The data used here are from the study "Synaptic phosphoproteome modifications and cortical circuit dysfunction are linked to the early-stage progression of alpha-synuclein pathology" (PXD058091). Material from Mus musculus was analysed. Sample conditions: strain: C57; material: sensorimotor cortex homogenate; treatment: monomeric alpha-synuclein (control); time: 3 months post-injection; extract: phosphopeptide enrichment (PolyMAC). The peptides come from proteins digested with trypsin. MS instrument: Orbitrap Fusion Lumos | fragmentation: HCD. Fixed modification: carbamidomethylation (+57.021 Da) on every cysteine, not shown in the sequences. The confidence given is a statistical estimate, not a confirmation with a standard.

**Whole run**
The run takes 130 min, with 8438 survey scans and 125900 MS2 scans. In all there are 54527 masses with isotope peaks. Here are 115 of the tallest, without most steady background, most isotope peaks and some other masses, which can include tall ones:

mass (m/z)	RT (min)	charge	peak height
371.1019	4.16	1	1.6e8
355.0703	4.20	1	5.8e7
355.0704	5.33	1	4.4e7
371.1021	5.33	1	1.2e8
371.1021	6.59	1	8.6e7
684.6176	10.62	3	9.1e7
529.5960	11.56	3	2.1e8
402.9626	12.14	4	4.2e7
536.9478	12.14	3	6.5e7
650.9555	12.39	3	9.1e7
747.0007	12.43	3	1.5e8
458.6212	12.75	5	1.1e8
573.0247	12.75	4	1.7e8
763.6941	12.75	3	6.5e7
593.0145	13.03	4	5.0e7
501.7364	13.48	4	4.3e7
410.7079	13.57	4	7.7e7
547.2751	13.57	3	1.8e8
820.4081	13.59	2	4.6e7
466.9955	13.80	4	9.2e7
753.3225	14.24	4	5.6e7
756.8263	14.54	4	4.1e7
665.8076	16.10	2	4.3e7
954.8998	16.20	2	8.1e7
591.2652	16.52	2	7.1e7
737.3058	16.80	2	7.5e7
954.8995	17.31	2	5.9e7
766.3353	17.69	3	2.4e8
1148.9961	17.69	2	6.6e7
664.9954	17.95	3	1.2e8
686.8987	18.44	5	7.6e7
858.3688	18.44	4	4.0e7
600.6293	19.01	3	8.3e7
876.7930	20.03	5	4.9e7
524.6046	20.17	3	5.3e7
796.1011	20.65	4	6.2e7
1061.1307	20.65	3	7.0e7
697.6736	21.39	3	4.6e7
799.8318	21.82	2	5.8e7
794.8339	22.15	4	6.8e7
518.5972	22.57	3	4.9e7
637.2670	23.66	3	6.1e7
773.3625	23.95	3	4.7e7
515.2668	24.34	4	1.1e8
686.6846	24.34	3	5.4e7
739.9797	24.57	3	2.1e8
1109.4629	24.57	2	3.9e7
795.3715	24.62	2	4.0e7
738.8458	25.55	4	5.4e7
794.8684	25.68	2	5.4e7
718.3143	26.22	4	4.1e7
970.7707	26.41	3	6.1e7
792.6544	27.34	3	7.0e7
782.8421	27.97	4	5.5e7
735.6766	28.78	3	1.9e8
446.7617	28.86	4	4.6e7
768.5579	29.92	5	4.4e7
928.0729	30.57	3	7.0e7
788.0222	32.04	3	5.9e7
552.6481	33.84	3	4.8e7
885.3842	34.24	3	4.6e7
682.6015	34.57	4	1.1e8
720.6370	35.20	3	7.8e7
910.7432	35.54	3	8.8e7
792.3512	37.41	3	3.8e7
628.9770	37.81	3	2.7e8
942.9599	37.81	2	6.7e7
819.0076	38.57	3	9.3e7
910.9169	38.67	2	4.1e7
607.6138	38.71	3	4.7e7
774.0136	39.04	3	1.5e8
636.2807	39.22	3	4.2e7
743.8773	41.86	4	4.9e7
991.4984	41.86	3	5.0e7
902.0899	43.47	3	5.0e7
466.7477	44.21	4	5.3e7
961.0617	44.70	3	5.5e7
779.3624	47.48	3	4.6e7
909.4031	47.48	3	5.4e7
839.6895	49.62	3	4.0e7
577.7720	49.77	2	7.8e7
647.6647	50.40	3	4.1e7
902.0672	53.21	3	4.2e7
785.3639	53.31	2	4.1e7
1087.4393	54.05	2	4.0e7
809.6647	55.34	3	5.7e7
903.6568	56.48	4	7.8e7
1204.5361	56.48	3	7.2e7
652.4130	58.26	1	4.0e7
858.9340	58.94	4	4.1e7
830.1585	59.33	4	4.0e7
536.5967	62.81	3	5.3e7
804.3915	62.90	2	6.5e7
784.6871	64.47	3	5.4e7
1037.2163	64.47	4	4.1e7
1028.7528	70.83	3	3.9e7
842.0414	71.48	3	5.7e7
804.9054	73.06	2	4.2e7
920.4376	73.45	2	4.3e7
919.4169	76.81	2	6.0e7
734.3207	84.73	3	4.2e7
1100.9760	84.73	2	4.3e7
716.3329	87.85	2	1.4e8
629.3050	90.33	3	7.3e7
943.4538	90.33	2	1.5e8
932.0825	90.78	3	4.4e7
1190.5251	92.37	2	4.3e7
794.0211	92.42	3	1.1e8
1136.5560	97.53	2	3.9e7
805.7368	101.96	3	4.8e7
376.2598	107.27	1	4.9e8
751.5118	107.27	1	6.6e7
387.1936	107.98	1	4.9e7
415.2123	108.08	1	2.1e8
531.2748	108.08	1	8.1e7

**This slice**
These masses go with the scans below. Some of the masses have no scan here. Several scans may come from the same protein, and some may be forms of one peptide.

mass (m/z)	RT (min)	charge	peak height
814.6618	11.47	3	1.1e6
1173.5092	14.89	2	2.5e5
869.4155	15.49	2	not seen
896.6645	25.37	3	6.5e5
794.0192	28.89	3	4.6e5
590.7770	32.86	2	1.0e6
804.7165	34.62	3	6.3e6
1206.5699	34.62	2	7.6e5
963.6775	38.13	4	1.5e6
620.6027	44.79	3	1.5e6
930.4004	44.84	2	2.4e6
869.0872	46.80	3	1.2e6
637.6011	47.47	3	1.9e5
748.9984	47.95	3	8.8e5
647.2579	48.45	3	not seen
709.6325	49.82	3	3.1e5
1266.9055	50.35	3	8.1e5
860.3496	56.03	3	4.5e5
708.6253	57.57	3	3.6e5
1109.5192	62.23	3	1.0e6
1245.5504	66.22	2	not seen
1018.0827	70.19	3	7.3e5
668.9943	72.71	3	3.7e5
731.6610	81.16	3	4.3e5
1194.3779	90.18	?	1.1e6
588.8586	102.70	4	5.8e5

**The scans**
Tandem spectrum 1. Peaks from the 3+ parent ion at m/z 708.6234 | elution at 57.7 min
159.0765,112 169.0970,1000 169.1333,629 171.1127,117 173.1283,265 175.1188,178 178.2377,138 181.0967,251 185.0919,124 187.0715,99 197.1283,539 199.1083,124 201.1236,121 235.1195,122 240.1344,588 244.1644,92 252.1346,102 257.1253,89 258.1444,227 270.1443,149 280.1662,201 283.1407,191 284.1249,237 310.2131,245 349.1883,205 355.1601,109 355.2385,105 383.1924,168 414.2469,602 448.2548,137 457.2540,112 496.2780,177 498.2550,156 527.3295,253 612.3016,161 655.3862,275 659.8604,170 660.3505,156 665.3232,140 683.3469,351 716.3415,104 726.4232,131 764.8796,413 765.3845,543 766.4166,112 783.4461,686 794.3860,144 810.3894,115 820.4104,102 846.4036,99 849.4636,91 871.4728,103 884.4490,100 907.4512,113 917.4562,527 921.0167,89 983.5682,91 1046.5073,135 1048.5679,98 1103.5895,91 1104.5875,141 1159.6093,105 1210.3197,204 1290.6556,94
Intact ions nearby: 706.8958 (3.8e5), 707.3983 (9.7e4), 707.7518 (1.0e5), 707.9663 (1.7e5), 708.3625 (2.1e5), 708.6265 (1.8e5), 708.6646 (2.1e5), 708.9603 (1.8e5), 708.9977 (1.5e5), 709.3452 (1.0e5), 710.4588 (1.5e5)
Proposed sequence: (+42.01)-MEKSS(+79.97)S(+79.97)CESLGAQLPAAR
Conf.: 30%
Other contenders: (+42.01)-MEKS(+79.97)S(+79.97)SCESLGAQLPAAR, 30%; (+42.01)-MEKS(+79.97)SS(+79.97)CESLGAQLPAAR, 25%; anything else, 15%
Protein: Phosphatidylinositol-3,5-bisphosphate 3-phosphatase MTMR2 (Mtmr2, Q9Z2D1)
Fragment annotation for the leading candidate: 175.1188 [y1 +R], 414.2469 [y4 +PAA], 527.3295 [y5 +L], 655.3862 [y6 +Q], 726.4232 [y7 +A], 783.4461 [y8 +G], 983.5682 [y10 +SL], 766.4166 [y8-NH3], 1210.3197 [b9-H2O]

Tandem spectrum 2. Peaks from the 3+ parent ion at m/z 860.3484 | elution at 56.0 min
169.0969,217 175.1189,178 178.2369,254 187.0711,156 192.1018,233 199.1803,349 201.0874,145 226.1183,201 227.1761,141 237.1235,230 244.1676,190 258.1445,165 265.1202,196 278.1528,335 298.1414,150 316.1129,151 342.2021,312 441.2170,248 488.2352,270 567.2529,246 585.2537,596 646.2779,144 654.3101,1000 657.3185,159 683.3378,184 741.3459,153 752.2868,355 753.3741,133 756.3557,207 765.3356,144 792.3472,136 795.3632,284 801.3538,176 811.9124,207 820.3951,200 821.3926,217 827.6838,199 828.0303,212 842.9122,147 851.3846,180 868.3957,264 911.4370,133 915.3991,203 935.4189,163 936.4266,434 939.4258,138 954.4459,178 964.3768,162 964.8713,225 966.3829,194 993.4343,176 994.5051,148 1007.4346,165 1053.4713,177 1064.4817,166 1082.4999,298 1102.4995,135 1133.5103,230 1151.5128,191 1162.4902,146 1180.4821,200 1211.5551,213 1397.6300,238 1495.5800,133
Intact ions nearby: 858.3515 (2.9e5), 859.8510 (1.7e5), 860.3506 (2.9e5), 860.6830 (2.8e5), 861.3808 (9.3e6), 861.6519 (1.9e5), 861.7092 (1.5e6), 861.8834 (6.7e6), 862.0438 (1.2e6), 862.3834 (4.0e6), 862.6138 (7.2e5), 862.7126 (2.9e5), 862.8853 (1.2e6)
Proposed sequence: YTMSRSLDGAS(+79.97)VS(+79.97)EN(+0.98)HEIYMK
Conf.: 70%
Other contenders: anything else, 30%
Protein: Band 4.1-like protein 3 (Epb41l3, Q9WV92), if the peptide is right
Fragment annotation: 278.1528 [y2 +MK], 441.2170 [y3 +Y], 683.3378 [y5 +EI], 820.3951 [y6 +H], 935.4189 [y7 +N(+0.98)], 1064.4817 [y8 +E], 265.1202 [b2 +YT], 954.4459 [b8], 1082.4999 [b10 +GA], 1133.5103 [y9-H3PO4], 567.2529 [y9-H3PO4++], 821.3926 [b7-H2O], 936.4266 [b8-H2O], 993.4343 [b9-H2O], 1151.5128 [b11-H3PO4], 964.3768 [b17-H3PO4++], 237.1235 [a2], 827.6838 [p-H3PO4+++], 964.8713 [b17-H3PO4++ isotope]

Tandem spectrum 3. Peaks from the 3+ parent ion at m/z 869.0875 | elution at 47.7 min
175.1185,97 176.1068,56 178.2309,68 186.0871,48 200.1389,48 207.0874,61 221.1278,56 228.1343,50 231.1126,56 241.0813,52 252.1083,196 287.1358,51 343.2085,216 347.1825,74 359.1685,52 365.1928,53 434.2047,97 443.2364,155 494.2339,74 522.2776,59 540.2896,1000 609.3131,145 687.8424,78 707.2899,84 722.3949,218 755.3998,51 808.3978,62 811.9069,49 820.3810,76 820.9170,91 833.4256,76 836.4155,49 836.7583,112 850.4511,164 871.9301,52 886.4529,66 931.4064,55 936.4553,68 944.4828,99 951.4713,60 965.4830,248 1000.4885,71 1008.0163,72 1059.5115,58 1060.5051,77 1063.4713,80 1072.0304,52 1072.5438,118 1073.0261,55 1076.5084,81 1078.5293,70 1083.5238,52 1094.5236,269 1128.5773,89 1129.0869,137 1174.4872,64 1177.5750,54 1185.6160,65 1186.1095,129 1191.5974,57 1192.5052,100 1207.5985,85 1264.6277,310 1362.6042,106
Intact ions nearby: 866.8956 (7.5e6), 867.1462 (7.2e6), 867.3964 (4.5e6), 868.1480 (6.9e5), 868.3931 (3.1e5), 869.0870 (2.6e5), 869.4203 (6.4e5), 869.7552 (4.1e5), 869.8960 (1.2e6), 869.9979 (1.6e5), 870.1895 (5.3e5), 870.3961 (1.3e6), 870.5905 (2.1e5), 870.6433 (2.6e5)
Proposed sequence: HNIEIEYVPRKS(+79.97)DAGISSADAPR
Conf.: 85%
Other contenders: anything else, 15%
Protein: Leucine-rich repeat and immunoglobulin-like domain-containing nogo receptor-interacting protein 1 (Lingo1, Q9D1T0)
Fragment annotation: 175.1185 [y1 +R], 343.2085 [y3 +AP], 944.4828 [y10], 1059.5115 [y11 +D], 1177.5750 [y21++], 252.1083 [b2 +HN], 365.1928 [b3 +I], 494.2339 [b4 +E], 755.3998 [y15-H3PO4++], 886.4529 [y17-H3PO4++], 1072.0304 [y20-H3PO4++], 1128.5773 [y21-H3PO4++], 1185.6160 [y22-H3PO4++], 347.1825 [b3-H2O], 1078.5293 [b9-NH3], 836.4155 [p-H3PO4+++], 1129.0869 [y21-H3PO4++ isotope], 1186.1095 [y22-H3PO4++ isotope]

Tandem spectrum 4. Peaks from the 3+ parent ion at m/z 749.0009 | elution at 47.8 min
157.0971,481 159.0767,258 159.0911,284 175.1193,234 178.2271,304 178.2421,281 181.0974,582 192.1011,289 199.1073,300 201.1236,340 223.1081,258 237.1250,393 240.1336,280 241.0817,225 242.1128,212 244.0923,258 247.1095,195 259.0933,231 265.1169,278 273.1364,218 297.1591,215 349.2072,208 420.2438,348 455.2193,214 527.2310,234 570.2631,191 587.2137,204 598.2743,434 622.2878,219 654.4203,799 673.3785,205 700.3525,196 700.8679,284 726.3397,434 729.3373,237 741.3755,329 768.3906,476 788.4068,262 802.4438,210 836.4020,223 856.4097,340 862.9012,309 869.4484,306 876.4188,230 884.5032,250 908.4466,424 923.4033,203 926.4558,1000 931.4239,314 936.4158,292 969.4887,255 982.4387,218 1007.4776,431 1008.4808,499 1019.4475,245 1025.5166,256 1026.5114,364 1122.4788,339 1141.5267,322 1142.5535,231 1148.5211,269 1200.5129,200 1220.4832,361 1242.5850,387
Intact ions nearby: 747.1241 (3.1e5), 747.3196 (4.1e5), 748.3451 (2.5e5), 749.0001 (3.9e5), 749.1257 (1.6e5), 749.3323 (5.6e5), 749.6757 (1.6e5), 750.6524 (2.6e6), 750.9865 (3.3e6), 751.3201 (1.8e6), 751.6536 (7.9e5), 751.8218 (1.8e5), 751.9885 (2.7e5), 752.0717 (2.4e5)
Proposed sequence: YTMSRS(+79.97)LDGEVGTGQYATTK
Conf.: 50%
Other contenders: YTMS(+79.97)RSLDGEVGTGQYATTK, 35%; anything else, 15%
Protein: a variant or close relative of Band 4.1-like protein 3 (Epb41l3, Q9WV92)
Fragment annotation for the leading candidate: 349.2072 [y3 +TTK], 420.2438 [y4 +A], 768.3906 [y7 +GQY], 869.4484 [y8 +T], 926.4558 [y9 +G], 1025.5166 [y10 +V], 265.1169 [b2 +YT], 1220.4832 [b10], 908.4466 [y9-H2O], 455.2193 [y9-NH3++], 1008.4808 [y10-NH3], 876.4188 [y17-H3PO4++], 982.4387 [y18-NH3++], 247.1095 [b2-H2O], 936.4158 [b8-H3PO4], 1122.4788 [b10-H3PO4], 237.1250 [a2]

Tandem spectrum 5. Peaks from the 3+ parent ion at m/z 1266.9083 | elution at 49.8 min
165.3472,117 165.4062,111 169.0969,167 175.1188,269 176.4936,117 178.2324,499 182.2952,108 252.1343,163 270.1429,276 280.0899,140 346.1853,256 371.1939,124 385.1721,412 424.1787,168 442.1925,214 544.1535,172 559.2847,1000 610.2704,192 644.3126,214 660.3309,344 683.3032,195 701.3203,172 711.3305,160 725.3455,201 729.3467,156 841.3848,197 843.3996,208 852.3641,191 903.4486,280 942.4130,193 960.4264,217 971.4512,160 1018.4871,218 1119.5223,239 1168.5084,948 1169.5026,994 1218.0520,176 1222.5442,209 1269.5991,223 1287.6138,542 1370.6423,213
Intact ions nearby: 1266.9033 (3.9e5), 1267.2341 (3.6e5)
Proposed sequence: no confident match

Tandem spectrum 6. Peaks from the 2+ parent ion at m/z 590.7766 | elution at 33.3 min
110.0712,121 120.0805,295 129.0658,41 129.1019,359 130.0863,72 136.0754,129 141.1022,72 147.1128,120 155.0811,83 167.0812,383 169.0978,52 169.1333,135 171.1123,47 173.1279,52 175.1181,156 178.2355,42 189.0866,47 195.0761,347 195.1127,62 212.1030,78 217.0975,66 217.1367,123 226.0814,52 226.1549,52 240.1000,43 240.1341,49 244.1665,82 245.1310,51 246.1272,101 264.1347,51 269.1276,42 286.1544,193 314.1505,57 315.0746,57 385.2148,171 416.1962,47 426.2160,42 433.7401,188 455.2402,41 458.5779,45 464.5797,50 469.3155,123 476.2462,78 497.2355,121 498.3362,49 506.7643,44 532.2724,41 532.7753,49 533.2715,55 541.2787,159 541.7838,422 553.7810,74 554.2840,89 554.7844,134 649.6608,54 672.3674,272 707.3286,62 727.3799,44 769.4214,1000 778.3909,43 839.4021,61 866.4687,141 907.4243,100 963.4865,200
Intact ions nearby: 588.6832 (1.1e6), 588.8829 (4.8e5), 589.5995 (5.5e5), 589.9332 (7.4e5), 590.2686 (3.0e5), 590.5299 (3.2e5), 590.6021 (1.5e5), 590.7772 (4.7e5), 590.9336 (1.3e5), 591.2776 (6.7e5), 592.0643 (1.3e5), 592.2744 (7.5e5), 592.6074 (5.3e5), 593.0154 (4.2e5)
Proposed sequence: FS(+79.97)PPPVGGQSK
Conf.: 98%
Other contenders: nothing close
Protein: Protein TANC2 (Tanc2, A2A690)
Fragment annotation: 147.1128 [y1 +K], 476.2462 [y5], 672.3674 [y7 +PV], 769.4214 [y8 +P], 385.2148 [y8++], 866.4687 [y9 +P], 433.7401 [y9++], 315.0746 [b2 +FS(+79.97)], 129.1019 [y1-H2O], 130.0863 [y1-NH3], 217.0975 [b2-H3PO4], 314.1505 [b3-H3PO4], 541.7838 [p-H3PO4++], 120.0805 [F immonium]

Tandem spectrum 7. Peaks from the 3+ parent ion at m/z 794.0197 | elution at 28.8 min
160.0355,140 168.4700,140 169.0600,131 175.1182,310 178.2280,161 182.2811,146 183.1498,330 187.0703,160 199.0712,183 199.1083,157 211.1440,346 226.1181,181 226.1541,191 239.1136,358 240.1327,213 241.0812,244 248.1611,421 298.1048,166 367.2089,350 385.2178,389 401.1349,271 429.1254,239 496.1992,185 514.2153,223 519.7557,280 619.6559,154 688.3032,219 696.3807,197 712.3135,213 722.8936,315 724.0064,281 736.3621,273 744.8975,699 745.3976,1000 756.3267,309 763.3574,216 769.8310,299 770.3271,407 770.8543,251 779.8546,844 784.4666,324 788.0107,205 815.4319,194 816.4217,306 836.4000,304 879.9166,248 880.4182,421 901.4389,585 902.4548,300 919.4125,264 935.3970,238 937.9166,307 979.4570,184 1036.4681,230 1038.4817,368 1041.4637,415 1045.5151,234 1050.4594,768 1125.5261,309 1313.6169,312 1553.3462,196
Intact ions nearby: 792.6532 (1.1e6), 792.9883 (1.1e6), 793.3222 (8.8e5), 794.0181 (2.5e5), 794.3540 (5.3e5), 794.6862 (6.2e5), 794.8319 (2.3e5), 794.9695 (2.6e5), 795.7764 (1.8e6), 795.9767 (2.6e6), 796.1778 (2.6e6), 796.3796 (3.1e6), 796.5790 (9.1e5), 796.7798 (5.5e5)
Proposed sequence: LPS(+79.97)EDSLSSASTSHSENSVHTK
Conf.: 85%
Other contenders: anything else, 15%
Protein: Phosphatidylinositol-3,5-bisphosphate 3-phosphatase MTMR2 (Mtmr2, Q9Z2D1)
Fragment annotation: 248.1611 [y2 +TK], 385.2178 [y3 +H], 901.4389 [y8], 1038.4817 [y9 +H], 519.7557 [y9++], 1125.5261 [y10 +S], 1313.6169 [y12 +ST], 779.8546 [y15++ +SSA], 836.4000 [y16++ +L], 879.9166 [y17++ +S], 211.1440 [b2 +LP], 367.2089 [y3-H2O], 770.8543 [y15-H2O++], 1036.4681 [y20-H3PO4++], 183.1498 [a2], 788.0107 [p-H2O+++], 880.4182 [y17++ isotope]

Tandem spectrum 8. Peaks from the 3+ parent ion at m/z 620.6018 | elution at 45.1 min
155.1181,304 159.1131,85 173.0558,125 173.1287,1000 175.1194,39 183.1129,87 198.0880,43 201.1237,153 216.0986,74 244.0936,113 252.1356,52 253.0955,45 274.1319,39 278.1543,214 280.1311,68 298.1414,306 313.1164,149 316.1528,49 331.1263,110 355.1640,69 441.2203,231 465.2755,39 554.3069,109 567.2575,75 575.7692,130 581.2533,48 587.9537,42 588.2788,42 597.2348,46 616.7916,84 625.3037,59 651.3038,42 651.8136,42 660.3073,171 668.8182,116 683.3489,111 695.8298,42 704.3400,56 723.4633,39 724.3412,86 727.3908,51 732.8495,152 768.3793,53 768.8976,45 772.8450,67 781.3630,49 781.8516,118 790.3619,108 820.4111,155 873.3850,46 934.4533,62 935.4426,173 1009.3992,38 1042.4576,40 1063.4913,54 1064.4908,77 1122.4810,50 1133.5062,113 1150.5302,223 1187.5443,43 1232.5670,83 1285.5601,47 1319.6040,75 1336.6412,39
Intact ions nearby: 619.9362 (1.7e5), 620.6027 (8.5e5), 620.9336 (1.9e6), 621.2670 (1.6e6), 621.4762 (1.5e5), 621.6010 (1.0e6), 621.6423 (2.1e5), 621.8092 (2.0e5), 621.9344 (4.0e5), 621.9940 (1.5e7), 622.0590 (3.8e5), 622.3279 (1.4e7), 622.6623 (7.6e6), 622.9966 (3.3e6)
Proposed sequence: S(+79.97)LDGASVSENHEIYMK
Conf.: 99%
Other contenders: nothing close
Protein: Band 4.1-like protein 3 (Epb41l3, Q9WV92)
Fragment annotation: 278.1543 [y2 +MK], 441.2203 [y3 +Y], 554.3069 [y4 +I], 683.3489 [y5 +E], 820.4111 [y6 +H], 934.4533 [y7 +N], 1063.4913 [y8 +E], 1150.5302 [y9 +S], 575.7692 [y9++], 625.3037 [y10++ +V], 1336.6412 [y11 +S], 668.8182 [y11++], 704.3400 [y12++ +A], 732.8495 [y13++ +G], 790.3619 [y14++ +D], 1133.5062 [y9-NH3], 567.2575 [y9-NH3++], 1232.5670 [y10-NH3], 616.7916 [y10-NH3++], 1319.6040 [y11-NH3], 660.3073 [y11-NH3++], 695.8298 [y12-NH3++], 724.3412 [y13-NH3++], 781.3630 [y14-H2O++], 781.8516 [y14-NH3++], 183.1129 [b2-H3PO4], 298.1414 [b3-H3PO4], 355.1640 [b4-H3PO4], 253.0955 [a2], 587.9537 [p-H3PO4+++], 173.0558 [int DG], 198.0880 [int GAS-H2O], 216.0986 [int GAS], 244.0936 [int EN], 313.1164 [int SEN-H2O], 316.1528 [int VSE], 331.1263 [int SEN]

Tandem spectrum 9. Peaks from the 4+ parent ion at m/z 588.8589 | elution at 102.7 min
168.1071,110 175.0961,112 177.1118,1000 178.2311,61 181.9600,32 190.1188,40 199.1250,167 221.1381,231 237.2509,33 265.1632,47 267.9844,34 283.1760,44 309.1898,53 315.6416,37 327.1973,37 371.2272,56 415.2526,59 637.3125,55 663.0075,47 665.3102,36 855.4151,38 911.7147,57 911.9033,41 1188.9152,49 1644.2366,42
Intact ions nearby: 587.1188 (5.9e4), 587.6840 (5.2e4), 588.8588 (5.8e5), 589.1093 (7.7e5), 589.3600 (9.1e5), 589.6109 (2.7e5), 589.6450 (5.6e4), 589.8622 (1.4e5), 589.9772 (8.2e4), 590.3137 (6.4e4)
Proposed sequence: none found

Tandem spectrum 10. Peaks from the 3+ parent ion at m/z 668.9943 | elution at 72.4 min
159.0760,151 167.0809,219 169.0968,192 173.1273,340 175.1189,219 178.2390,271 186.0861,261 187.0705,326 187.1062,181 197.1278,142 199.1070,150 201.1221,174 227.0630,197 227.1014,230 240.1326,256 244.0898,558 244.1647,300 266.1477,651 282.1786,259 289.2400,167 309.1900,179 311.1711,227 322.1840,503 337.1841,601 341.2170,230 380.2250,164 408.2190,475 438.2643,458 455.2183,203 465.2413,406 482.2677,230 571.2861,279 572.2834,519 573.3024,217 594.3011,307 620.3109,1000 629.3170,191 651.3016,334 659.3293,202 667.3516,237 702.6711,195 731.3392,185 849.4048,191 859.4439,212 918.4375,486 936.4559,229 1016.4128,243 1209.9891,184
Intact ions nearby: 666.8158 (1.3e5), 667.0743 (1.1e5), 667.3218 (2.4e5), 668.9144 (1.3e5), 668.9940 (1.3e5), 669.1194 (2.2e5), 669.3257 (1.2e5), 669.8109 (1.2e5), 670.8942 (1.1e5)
Proposed sequence: unassigned

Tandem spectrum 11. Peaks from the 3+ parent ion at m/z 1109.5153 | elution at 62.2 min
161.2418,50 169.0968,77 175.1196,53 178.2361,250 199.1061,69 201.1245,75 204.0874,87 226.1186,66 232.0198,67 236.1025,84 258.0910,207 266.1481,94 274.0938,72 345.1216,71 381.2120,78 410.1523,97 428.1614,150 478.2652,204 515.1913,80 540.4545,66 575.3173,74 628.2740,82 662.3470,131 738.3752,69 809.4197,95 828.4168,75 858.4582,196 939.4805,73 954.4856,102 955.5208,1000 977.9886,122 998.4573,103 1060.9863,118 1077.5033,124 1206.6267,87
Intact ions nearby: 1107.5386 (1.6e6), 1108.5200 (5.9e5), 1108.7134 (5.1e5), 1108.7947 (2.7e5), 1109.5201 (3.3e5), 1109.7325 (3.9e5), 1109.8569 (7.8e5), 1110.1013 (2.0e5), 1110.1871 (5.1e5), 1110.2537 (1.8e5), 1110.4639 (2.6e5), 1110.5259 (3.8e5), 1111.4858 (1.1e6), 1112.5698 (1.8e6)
Proposed sequence: ISPCSTLTSSTASPPASS(+79.97)PCSTLPPVSTNAAAK selected as M+1
Conf.: 15%
Other contenders: ISPCSTLTSSTAS(+79.97)PPASSPCSTLPPVSTNAAAK selected as M+1, 15%; ISPCSTLTSSTASPPASSPCS(+79.97)TLPPVSTNAAAK selected as M+1, 5%; anything else, 65%
Protein: Protein TANC2 (Tanc2, A2A690), if the peptide is right
Fragment annotation for the leading candidate: 575.3173 [y6], 662.3470 [y7 +S], 381.2120 [y8++ +V], 955.5208 [y10 +PP], 478.2652 [y10++], 201.1245 [b2 +IS], 628.2740 [b6-H2O], 169.0968 [int PA], 258.0910 [int PC], 266.1481 [int PPA], 345.1216 [int SPC]

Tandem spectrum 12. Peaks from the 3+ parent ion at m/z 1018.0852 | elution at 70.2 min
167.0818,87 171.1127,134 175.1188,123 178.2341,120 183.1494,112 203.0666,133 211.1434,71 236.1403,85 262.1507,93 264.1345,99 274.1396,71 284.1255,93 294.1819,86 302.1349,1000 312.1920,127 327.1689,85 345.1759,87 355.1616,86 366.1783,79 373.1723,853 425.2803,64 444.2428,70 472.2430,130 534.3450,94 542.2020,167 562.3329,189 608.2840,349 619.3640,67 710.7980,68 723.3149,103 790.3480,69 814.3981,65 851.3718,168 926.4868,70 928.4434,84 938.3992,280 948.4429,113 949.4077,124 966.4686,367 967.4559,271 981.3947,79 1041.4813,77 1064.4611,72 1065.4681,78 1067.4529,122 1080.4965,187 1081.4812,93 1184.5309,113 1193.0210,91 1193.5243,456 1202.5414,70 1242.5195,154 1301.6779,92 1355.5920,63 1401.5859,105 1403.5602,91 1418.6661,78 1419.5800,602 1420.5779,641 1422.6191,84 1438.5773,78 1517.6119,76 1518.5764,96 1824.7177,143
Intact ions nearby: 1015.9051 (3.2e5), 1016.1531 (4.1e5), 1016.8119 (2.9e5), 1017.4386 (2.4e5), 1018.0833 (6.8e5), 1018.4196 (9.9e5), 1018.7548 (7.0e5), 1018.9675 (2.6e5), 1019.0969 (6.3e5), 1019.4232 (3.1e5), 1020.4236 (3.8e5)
Proposed sequence: SDVAVPLTLHGYS(+79.97)DPGS(+79.97)EESGADCSVSR
Conf.: 40%
Other contenders: SDVAVPLT(+79.97)LHGYSDPGS(+79.97)EESGADCSVSR, 35%; SDVAVPLTLHGY(+79.97)SDPGS(+79.97)EESGADCSVSR, 10%; anything else, 15%
Protein: MAP6 domain-containing protein 1 (Map6d1, Q14BB9)
Fragment annotation for the leading candidate: 175.1188 [y1 +R], 262.1507 [y2 +S], 608.2840 [y5 +CSV], 723.3149 [y6 +D], 851.3718 [y8 +GA], 938.3992 [y9 +S], 1067.4529 [y10 +E], 203.0666 [b2 +SD], 302.1349 [b3 +V], 373.1723 [b4 +A], 472.2430 [b5 +V], 1419.5800 [y14-H3PO4], 284.1255 [b3-H2O], 355.1616 [b4-H2O], 274.1396 [a3], 345.1759 [a4], 444.2428 [a5], 171.1127 [int VA], 183.1494 [int PL-CO], 211.1434 [int PL], 294.1819 [int PLT-H2O], 312.1920 [int PLT], 562.3329 [int PLTLH], 1420.5779 [y14-H3PO4 isotope]

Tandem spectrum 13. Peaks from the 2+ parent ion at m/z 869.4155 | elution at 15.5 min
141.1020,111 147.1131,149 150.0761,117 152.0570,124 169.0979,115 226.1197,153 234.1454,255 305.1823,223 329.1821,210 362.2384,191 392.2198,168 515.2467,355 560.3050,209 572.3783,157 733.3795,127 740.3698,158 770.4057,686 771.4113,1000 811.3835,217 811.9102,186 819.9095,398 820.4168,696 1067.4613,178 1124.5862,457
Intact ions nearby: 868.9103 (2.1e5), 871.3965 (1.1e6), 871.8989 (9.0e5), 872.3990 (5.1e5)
Proposed sequence: unassigned

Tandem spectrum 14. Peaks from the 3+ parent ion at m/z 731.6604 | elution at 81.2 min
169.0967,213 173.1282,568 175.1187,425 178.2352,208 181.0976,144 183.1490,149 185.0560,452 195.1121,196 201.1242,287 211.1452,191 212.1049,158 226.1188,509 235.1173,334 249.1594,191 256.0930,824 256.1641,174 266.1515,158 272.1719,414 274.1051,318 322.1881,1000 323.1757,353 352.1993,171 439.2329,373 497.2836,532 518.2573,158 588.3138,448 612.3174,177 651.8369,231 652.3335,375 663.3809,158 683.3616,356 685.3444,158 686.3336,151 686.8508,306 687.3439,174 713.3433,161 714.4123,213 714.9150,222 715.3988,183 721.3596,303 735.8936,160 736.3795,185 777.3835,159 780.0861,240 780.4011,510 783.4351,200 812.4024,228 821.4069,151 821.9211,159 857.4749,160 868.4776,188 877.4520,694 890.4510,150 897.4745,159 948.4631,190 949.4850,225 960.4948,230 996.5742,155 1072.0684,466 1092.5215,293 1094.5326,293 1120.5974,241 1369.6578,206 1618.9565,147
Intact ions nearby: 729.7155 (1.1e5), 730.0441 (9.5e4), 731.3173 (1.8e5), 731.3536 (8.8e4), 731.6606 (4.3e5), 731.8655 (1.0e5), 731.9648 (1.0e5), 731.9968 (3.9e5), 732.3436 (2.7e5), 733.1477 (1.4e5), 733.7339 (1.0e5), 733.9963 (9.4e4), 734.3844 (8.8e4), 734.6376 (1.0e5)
Proposed sequence: DSAYISSS(+79.97)PLGSHQVFDFR
Conf.: 40%
Other contenders: DSAYIS(+79.97)SSPLGSHQVFDFR, 35%; DSAYISS(+79.97)SPLGSHQVFDFR, 15%
Protein: Protein TANC2 (Tanc2, A2A690)
Fragment annotation for the leading candidate: 175.1187 [y1 +R], 322.1881 [y2 +F], 683.3616 [y5 +VFD], 948.4631 [y7 +HQ], 518.2573 [y8++ +S], 1092.5215 [y9 +G], 651.8369 [y11++ +PL], 274.1051 [b3 +DSA], 686.3336 [y12-H3PO4++], 185.0560 [b2-H2O], 256.0930 [b3-H2O]

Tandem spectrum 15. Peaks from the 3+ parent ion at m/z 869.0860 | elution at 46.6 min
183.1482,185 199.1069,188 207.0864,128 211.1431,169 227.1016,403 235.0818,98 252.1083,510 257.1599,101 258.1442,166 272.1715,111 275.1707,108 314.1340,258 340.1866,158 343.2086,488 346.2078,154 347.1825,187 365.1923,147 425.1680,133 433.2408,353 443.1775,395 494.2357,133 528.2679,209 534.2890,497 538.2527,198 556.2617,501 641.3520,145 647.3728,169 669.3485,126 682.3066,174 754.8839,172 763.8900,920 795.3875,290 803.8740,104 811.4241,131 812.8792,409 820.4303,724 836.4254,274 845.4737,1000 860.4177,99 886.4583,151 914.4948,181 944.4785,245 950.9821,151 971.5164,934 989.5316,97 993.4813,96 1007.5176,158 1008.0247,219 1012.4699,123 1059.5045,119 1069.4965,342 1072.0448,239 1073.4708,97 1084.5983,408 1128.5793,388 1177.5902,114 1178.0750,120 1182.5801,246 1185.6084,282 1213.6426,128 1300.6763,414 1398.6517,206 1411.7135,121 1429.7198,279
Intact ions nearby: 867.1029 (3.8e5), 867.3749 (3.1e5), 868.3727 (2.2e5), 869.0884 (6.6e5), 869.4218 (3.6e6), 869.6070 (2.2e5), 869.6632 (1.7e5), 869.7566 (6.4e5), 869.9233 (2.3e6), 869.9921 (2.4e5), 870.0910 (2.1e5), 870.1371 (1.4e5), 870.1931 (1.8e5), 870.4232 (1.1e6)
Same precursor as scan 3. The peaks in common include scan 3's b2, b3, b4, y3, y10 and y11.
Proposed sequence: HNIEIEYVPRKS(+79.97)DAGISSADAPR
Conf.: 90%
Other contenders: nothing close
Protein: Leucine-rich repeat and immunoglobulin-like domain-containing nogo receptor-interacting protein 1 (Lingo1, Q9D1T0)
Fragment annotation: 272.1715 [y2 +PR], 343.2086 [y3 +A], 944.4785 [y10], 1059.5045 [y11 +D], 252.1083 [b2 +HN], 365.1923 [b3 +I], 494.2357 [b4 +E], 886.4583 [y17-H3PO4++], 950.9821 [y18-H3PO4++], 1007.5176 [y19-H3PO4++], 1072.0448 [y20-H3PO4++], 1128.5793 [y21-H3PO4++], 1185.6084 [y22-H3PO4++], 235.0818 [b2-NH3], 347.1825 [b3-H2O], 836.4254 [p-H3PO4+++], 258.1442 [int GIS], 1008.0247 [y19-H3PO4++ isotope]

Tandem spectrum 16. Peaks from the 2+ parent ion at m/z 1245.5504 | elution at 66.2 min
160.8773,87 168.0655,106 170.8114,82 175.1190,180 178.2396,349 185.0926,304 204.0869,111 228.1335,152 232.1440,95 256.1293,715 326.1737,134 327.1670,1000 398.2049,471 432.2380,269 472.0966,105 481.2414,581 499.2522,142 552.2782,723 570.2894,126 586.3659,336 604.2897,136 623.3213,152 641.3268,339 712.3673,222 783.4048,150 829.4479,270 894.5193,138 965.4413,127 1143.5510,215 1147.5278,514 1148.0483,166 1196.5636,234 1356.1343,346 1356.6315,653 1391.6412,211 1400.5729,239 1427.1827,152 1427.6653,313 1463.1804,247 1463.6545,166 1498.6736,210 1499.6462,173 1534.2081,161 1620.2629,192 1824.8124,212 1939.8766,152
Proposed sequence: (+42.01)-AAAATAAAPQQLS(+79.97)DEELFS(+79.97)QLR
Conf.: 45%
Other contenders: (+42.01)-AAATAAAAPQQLS(+79.97)DEELFS(+79.97)QLR, 25%; anything else, 30%
Fragment annotation for the leading candidate: 175.1190 [y1 +R], 185.0926 [b2 +(+42.01)-AA], 256.1293 [b3 +A], 327.1670 [b4 +A], 499.2522 [b6 +TA], 570.2894 [b7 +A], 641.3268 [b8 +A], 481.2414 [b6-H2O], 552.2782 [b7-H2O], 623.3213 [b8-H2O], 228.1335 [a3], 1196.5636 [p-H3PO4++]

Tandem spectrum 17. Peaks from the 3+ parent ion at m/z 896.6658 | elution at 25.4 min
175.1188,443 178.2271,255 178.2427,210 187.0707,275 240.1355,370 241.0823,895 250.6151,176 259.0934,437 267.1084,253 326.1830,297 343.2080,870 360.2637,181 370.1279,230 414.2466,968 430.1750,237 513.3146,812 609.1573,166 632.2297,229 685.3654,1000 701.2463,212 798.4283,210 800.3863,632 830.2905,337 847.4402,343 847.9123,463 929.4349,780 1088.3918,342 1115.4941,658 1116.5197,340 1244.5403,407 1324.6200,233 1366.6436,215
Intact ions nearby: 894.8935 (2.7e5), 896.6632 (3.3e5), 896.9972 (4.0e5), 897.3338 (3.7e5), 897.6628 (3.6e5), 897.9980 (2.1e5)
Proposed sequence: EHYSDS(+79.97)EEEEEEGEEDGDVAPAR
Conf.: 85%
Other contenders: EHYS(+79.97)DSEEEEEEGEEDGDVAPAR, 15%
Protein: Inner nuclear membrane protein Man1 (Lemd3, Q9WU40)
Fragment annotation for the leading candidate: 175.1188 [y1 +R], 343.2080 [y3 +PA], 414.2466 [y4 +A], 513.3146 [y5 +V], 685.3654 [y7 +GD], 800.3863 [y8 +D], 929.4349 [y9 +E], 1115.4941 [y11 +GE], 1244.5403 [y12 +E], 267.1084 [b2 +EH], 430.1750 [b3 +Y], 632.2297 [b5 +SD], 326.1830 [y3-NH3], 701.2463 [b6-H3PO4], 830.2905 [b7-H3PO4], 1088.3918 [b9-H3PO4], 187.0707 [int EG], 240.1355 [int APA], 241.0823 [int EE-H2O], 259.0934 [int EE]

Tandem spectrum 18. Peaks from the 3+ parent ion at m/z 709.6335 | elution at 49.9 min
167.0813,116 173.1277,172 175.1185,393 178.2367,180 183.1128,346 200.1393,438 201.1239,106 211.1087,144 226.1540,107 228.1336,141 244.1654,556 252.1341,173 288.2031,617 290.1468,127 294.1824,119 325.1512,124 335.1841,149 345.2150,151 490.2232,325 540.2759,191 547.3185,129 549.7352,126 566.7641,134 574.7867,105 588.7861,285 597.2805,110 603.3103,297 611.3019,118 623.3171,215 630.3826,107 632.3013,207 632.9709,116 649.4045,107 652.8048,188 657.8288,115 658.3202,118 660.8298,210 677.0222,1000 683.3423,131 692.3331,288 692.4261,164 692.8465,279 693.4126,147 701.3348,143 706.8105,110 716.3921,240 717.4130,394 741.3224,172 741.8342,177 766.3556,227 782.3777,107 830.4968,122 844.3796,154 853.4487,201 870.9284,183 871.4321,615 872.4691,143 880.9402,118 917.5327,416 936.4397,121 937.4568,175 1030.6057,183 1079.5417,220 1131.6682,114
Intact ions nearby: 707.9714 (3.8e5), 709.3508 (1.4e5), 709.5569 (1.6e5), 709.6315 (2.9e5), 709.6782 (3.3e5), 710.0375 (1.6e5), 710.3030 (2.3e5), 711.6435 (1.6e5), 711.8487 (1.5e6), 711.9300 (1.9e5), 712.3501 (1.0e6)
Proposed sequence: QVNSTSS(+79.97)PS(+79.97)PEHLLAEDR
Conf.: 90%
Other contenders: nothing close
Protein: Uracil phosphoribosyltransferase homolog (Uprt, B1AVZ0)
Fragment annotation: 175.1185 [y1 +R], 290.1468 [y2 +D], 490.2232 [y4 +AE], 603.3103 [y5 +L], 716.3921 [y6 +L], 853.4487 [y7 +H], 1079.5417 [y9 +PE], 540.2759 [y9++], 228.1336 [b2 +QV], 574.7867 [y10-H3PO4++], 623.3171 [y11-H3PO4++], 706.8105 [y12-H3PO4++], 211.1087 [b2-NH3], 325.1512 [b3-NH3], 200.1393 [a2]

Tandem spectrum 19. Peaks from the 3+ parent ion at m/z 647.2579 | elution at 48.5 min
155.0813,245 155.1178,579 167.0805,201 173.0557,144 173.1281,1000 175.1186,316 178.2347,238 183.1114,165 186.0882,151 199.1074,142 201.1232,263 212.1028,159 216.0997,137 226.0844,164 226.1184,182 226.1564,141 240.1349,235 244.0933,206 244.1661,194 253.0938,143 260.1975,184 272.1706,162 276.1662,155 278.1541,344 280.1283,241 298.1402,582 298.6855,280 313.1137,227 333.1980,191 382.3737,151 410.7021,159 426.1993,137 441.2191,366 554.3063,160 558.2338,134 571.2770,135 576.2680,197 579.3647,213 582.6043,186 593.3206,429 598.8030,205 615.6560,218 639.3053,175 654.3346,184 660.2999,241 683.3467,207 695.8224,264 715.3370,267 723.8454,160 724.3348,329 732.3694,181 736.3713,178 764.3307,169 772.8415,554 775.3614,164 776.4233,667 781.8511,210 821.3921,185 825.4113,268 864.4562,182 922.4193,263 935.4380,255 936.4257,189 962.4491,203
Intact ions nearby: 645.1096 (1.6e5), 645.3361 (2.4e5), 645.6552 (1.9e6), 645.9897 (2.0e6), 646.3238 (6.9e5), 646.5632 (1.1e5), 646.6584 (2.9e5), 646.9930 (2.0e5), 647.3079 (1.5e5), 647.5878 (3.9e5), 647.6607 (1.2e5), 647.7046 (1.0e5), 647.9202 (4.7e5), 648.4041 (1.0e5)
Proposed sequence: S(+79.97)LDGAS(+79.97)VSENHEIYMK
Conf.: 50%
Other contenders: S(+79.97)LDGASVS(+79.97)ENHEIYMK, 45%
Protein: Band 4.1-like protein 3 (Epb41l3, Q9WV92)
Fragment annotation for the leading candidate: 278.1541 [y2 +MK], 441.2191 [y3 +Y], 554.3063 [y4 +I], 683.3467 [y5 +E], 410.7021 [y6++ +H], 772.8415 [y13++], 723.8454 [y13-H3PO4++], 764.3307 [y13-NH3++], 183.1114 [b2-H3PO4], 298.1402 [b3-H3PO4], 426.1993 [b5-H3PO4], 253.0938 [a2]

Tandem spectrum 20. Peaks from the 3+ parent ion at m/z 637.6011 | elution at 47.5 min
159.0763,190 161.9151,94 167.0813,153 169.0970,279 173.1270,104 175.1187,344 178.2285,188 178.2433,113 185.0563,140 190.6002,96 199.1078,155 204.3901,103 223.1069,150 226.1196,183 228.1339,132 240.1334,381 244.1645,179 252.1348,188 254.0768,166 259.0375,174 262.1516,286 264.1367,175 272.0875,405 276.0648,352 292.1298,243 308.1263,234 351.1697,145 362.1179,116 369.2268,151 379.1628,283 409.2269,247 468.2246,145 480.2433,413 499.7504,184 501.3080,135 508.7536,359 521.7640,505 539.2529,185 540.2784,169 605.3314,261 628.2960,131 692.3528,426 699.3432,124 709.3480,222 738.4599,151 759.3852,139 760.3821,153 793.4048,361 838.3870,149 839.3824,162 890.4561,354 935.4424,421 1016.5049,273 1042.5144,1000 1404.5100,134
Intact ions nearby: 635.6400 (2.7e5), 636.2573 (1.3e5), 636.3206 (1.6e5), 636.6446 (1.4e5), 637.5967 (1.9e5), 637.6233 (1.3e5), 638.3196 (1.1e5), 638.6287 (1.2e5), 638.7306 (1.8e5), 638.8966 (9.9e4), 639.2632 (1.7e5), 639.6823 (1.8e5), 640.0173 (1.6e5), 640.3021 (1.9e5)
Proposed sequence: DCSYGAVTS(+79.97)PTSTLESR
Conf.: 90%
Other contenders: nothing close
Protein: Protein TANC2 (Tanc2, A2A690)
Fragment annotation: 175.1187 [y1 +R], 262.1516 [y2 +S], 605.3314 [y5 +TLE], 692.3528 [y6 +S], 793.4048 [y7 +T], 890.4561 [y8 +P], 276.0648 [b2 +DC], 480.2433 [y9-H3PO4++], 228.1339 [int GAV], 292.1298 [int YGA], 308.1263 [int SYG], 379.1628 [int SYGA]

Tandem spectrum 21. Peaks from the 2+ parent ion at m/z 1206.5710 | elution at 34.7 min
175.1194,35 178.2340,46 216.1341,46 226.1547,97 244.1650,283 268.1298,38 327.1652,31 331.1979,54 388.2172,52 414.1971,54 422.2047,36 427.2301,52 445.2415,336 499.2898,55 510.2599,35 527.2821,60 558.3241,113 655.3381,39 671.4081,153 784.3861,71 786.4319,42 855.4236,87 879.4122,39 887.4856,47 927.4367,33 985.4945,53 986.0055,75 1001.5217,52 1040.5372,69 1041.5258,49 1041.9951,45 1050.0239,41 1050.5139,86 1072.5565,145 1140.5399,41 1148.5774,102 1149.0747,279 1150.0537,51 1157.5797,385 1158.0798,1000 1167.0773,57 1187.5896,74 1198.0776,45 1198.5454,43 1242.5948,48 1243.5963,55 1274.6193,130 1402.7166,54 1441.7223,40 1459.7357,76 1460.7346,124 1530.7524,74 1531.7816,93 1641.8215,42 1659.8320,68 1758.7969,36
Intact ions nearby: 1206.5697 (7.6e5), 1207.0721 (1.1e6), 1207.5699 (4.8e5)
Proposed sequence: SKES(+79.97)LQEAGKSDANTDLIGGSPK
Conf.: 99%
Other contenders: nothing close
Protein: Monocarboxylate transporter 1 (Slc16a1, P53986)
Fragment annotation: 244.1650 [y2 +PK], 331.1979 [y3 +S], 388.2172 [y4 +G], 445.2415 [y5 +G], 558.3241 [y6 +I], 671.4081 [y7 +L], 786.4319 [y8 +D], 887.4856 [y9 +T], 1001.5217 [y10 +N], 1072.5565 [y11 +A], 1187.5896 [y12 +D], 1274.6193 [y13 +S], 1402.7166 [y14 +K], 1459.7357 [y15 +G], 1659.8320 [y17 +EA], 216.1341 [b2 +SK], 226.1547 [y2-H2O], 427.2301 [y5-H2O], 1441.7223 [y15-H2O], 1641.8215 [y17-H2O], 985.4945 [y20-H3PO4++], 1050.0239 [y21-H3PO4++], 327.1652 [b3-H2O], 414.1971 [b4-H3PO4], 527.2821 [b5-H3PO4], 655.3381 [b6-H3PO4], 784.3861 [b7-H3PO4], 855.4236 [b8-H3PO4], 1040.5372 [b10-H3PO4], 1242.5948 [b12-H3PO4], 1157.5797 [p-H3PO4++], 1158.0798 [p-H3PO4++ isotope], 1243.5963 [b12-H3PO4 isotope], 1460.7346 [y15 isotope]

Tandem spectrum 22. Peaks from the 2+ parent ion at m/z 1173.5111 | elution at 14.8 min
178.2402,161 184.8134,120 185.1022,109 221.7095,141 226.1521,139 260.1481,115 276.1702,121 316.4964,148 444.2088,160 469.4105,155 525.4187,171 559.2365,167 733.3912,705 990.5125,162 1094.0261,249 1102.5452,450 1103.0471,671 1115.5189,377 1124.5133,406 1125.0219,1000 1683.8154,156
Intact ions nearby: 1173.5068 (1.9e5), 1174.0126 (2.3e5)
Proposed sequence: EGKEDEAS(+79.97)TDVDEKPKETMK
Conf.: 35%
Other contenders: EGKEDEAST(+79.97)DVDEKPKETMK, 25%; anything else, 40%
Protein: Monocarboxylate transporter 1 (Slc16a1, P53986), if the peptide is right
Fragment annotation for the leading candidate: 733.3912 [y6], 990.5125 [y8 +EK], 444.2088 [b4], 559.2365 [b5 +D], 1124.5133 [p-H3PO4++], 1125.0219 [p-H3PO4++ isotope]

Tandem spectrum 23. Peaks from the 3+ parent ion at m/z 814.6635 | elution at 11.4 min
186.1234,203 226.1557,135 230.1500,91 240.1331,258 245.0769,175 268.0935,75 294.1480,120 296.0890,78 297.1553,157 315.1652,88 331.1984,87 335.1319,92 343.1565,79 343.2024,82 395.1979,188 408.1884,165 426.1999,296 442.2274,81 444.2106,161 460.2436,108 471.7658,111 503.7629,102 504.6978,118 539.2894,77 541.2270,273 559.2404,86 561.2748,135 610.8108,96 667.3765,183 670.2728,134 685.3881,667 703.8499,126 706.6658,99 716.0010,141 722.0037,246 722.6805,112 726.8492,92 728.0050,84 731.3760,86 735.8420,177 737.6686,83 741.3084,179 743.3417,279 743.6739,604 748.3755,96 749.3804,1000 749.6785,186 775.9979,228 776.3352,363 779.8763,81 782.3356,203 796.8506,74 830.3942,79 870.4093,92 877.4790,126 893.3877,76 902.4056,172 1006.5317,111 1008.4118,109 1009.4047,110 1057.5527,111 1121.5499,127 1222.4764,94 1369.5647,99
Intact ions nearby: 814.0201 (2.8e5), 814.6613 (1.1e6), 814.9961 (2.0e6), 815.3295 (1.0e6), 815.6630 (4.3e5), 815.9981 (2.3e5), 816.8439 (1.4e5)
Proposed sequence: EGKEDEAS(+79.97)T(+79.97)DVDEKPKETM(+15.99)K
Conf.: 99%
Other contenders: nothing close
Protein: Monocarboxylate transporter 1 (Slc16a1, P53986)
Fragment annotation: 294.1480 [y2 +M(+15.99)K], 395.1979 [y3 +T], 749.3804 [y6 +PKE], 877.4790 [y7 +K], 1006.5317 [y8 +E], 503.7629 [y8++], 1121.5499 [y9 +D], 561.2748 [y9++], 610.8108 [y10++ +V], 315.1652 [b3 +EGK], 444.2106 [b4 +E], 559.2404 [b5 +D], 230.1500 [y2-CH4SO], 331.1984 [y3-CH4SO], 685.3881 [y6-CH4SO], 731.3760 [y6-H2O], 471.7658 [y8-CH4SO++], 1057.5527 [y9-CH4SO], 893.3877 [y15-H3PO4++], 297.1553 [b3-H2O], 426.1999 [b4-H2O], 541.2270 [b5-H2O], 670.2728 [b6-H2O], 741.3084 [b7-H2O]

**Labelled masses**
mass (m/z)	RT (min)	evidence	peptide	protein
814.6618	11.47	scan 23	EGKEDEAS(+79.97)T(+79.97)DVDEKPKETM(+15.99)K	Slc16a1
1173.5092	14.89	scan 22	EGKEDEAS(+79.97)TDVDEKPKETMK (only a guess)	Slc16a1, if the peptide is right
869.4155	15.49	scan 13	unlabelled	-
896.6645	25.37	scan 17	EHYSDS(+79.97)EEEEEEGEEDGDVAPAR (site uncertain)	Lemd3
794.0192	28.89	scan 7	LPS(+79.97)EDSLSSASTSHSENSVHTK	Mtmr2
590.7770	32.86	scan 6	FS(+79.97)PPPVGGQSK	Tanc2
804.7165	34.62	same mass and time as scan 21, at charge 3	SKES(+79.97)LQEAGKSDANTDLIGGSPK	Slc16a1
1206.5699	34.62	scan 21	SKES(+79.97)LQEAGKSDANTDLIGGSPK	Slc16a1
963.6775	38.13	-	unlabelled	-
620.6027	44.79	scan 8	S(+79.97)LDGASVSENHEIYMK	Epb41l3
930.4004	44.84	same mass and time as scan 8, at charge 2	S(+79.97)LDGASVSENHEIYMK	Epb41l3
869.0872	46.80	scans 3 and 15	HNIEIEYVPRKS(+79.97)DAGISSADAPR	Lingo1
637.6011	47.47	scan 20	DCSYGAVTS(+79.97)PTSTLESR	Tanc2
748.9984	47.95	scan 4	YTMSRS(+79.97)LDGEVGTGQYATTK (site uncertain)	a variant or close relative of Epb41l3
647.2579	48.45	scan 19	S(+79.97)LDGAS(+79.97)VSENHEIYMK (site uncertain)	Epb41l3
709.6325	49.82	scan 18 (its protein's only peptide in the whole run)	QVNSTSS(+79.97)PS(+79.97)PEHLLAEDR	Uprt (rests on one peptide)
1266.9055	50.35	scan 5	unlabelled	-
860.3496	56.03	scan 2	YTMSRSLDGAS(+79.97)VS(+79.97)EN(+0.98)HEIYMK (uncertain)	Epb41l3, if the peptide is right
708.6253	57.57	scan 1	(+42.01)-MEKSS(+79.97)S(+79.97)CESLGAQLPAAR (site uncertain)	Mtmr2
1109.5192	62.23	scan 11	ISPCSTLTSSTASPPASS(+79.97)PCSTLPPVSTNAAAK selected as M+1 (only a guess)	Tanc2, if the peptide is right
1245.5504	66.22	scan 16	(+42.01)-AAAATAAAPQQLS(+79.97)DEELFS(+79.97)QLR (only a guess)	-
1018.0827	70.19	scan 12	SDVAVPLTLHGYS(+79.97)DPGS(+79.97)EESGADCSVSR (site uncertain)	Map6d1
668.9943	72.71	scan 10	unlabelled	-
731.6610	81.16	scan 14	DSAYISSS(+79.97)PLGSHQVFDFR (site uncertain)	Tanc2
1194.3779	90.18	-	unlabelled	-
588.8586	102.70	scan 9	unlabelled	-

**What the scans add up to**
- Scans 1 and 7: 2 peptides of Phosphatidylinositol-3,5-bisphosphate 3-phosphatase MTMR2 (Mtmr2, Q9Z2D1). These scans cover residues 1-40 of its 643 residues.
- Scans 4, 8 and 19: 2 peptides of Band 4.1-like protein 3 (Epb41l3, Q9WV92) or of its close relatives. Scan 2 may belong here too.
- Scans 6, 14 and 20: 3 peptides of Protein TANC2 (Tanc2, A2A690). These scans cover residues 161-177, 1455-1473 and 1520-1530 of its 1994 residues. Scan 11 may belong here too.
- Scans 21 and 23: 2 peptides of Monocarboxylate transporter 1 (Slc16a1, P53986). These scans cover residues 210-232 and 454-473 of its 493 residues. Scan 22 may belong here too.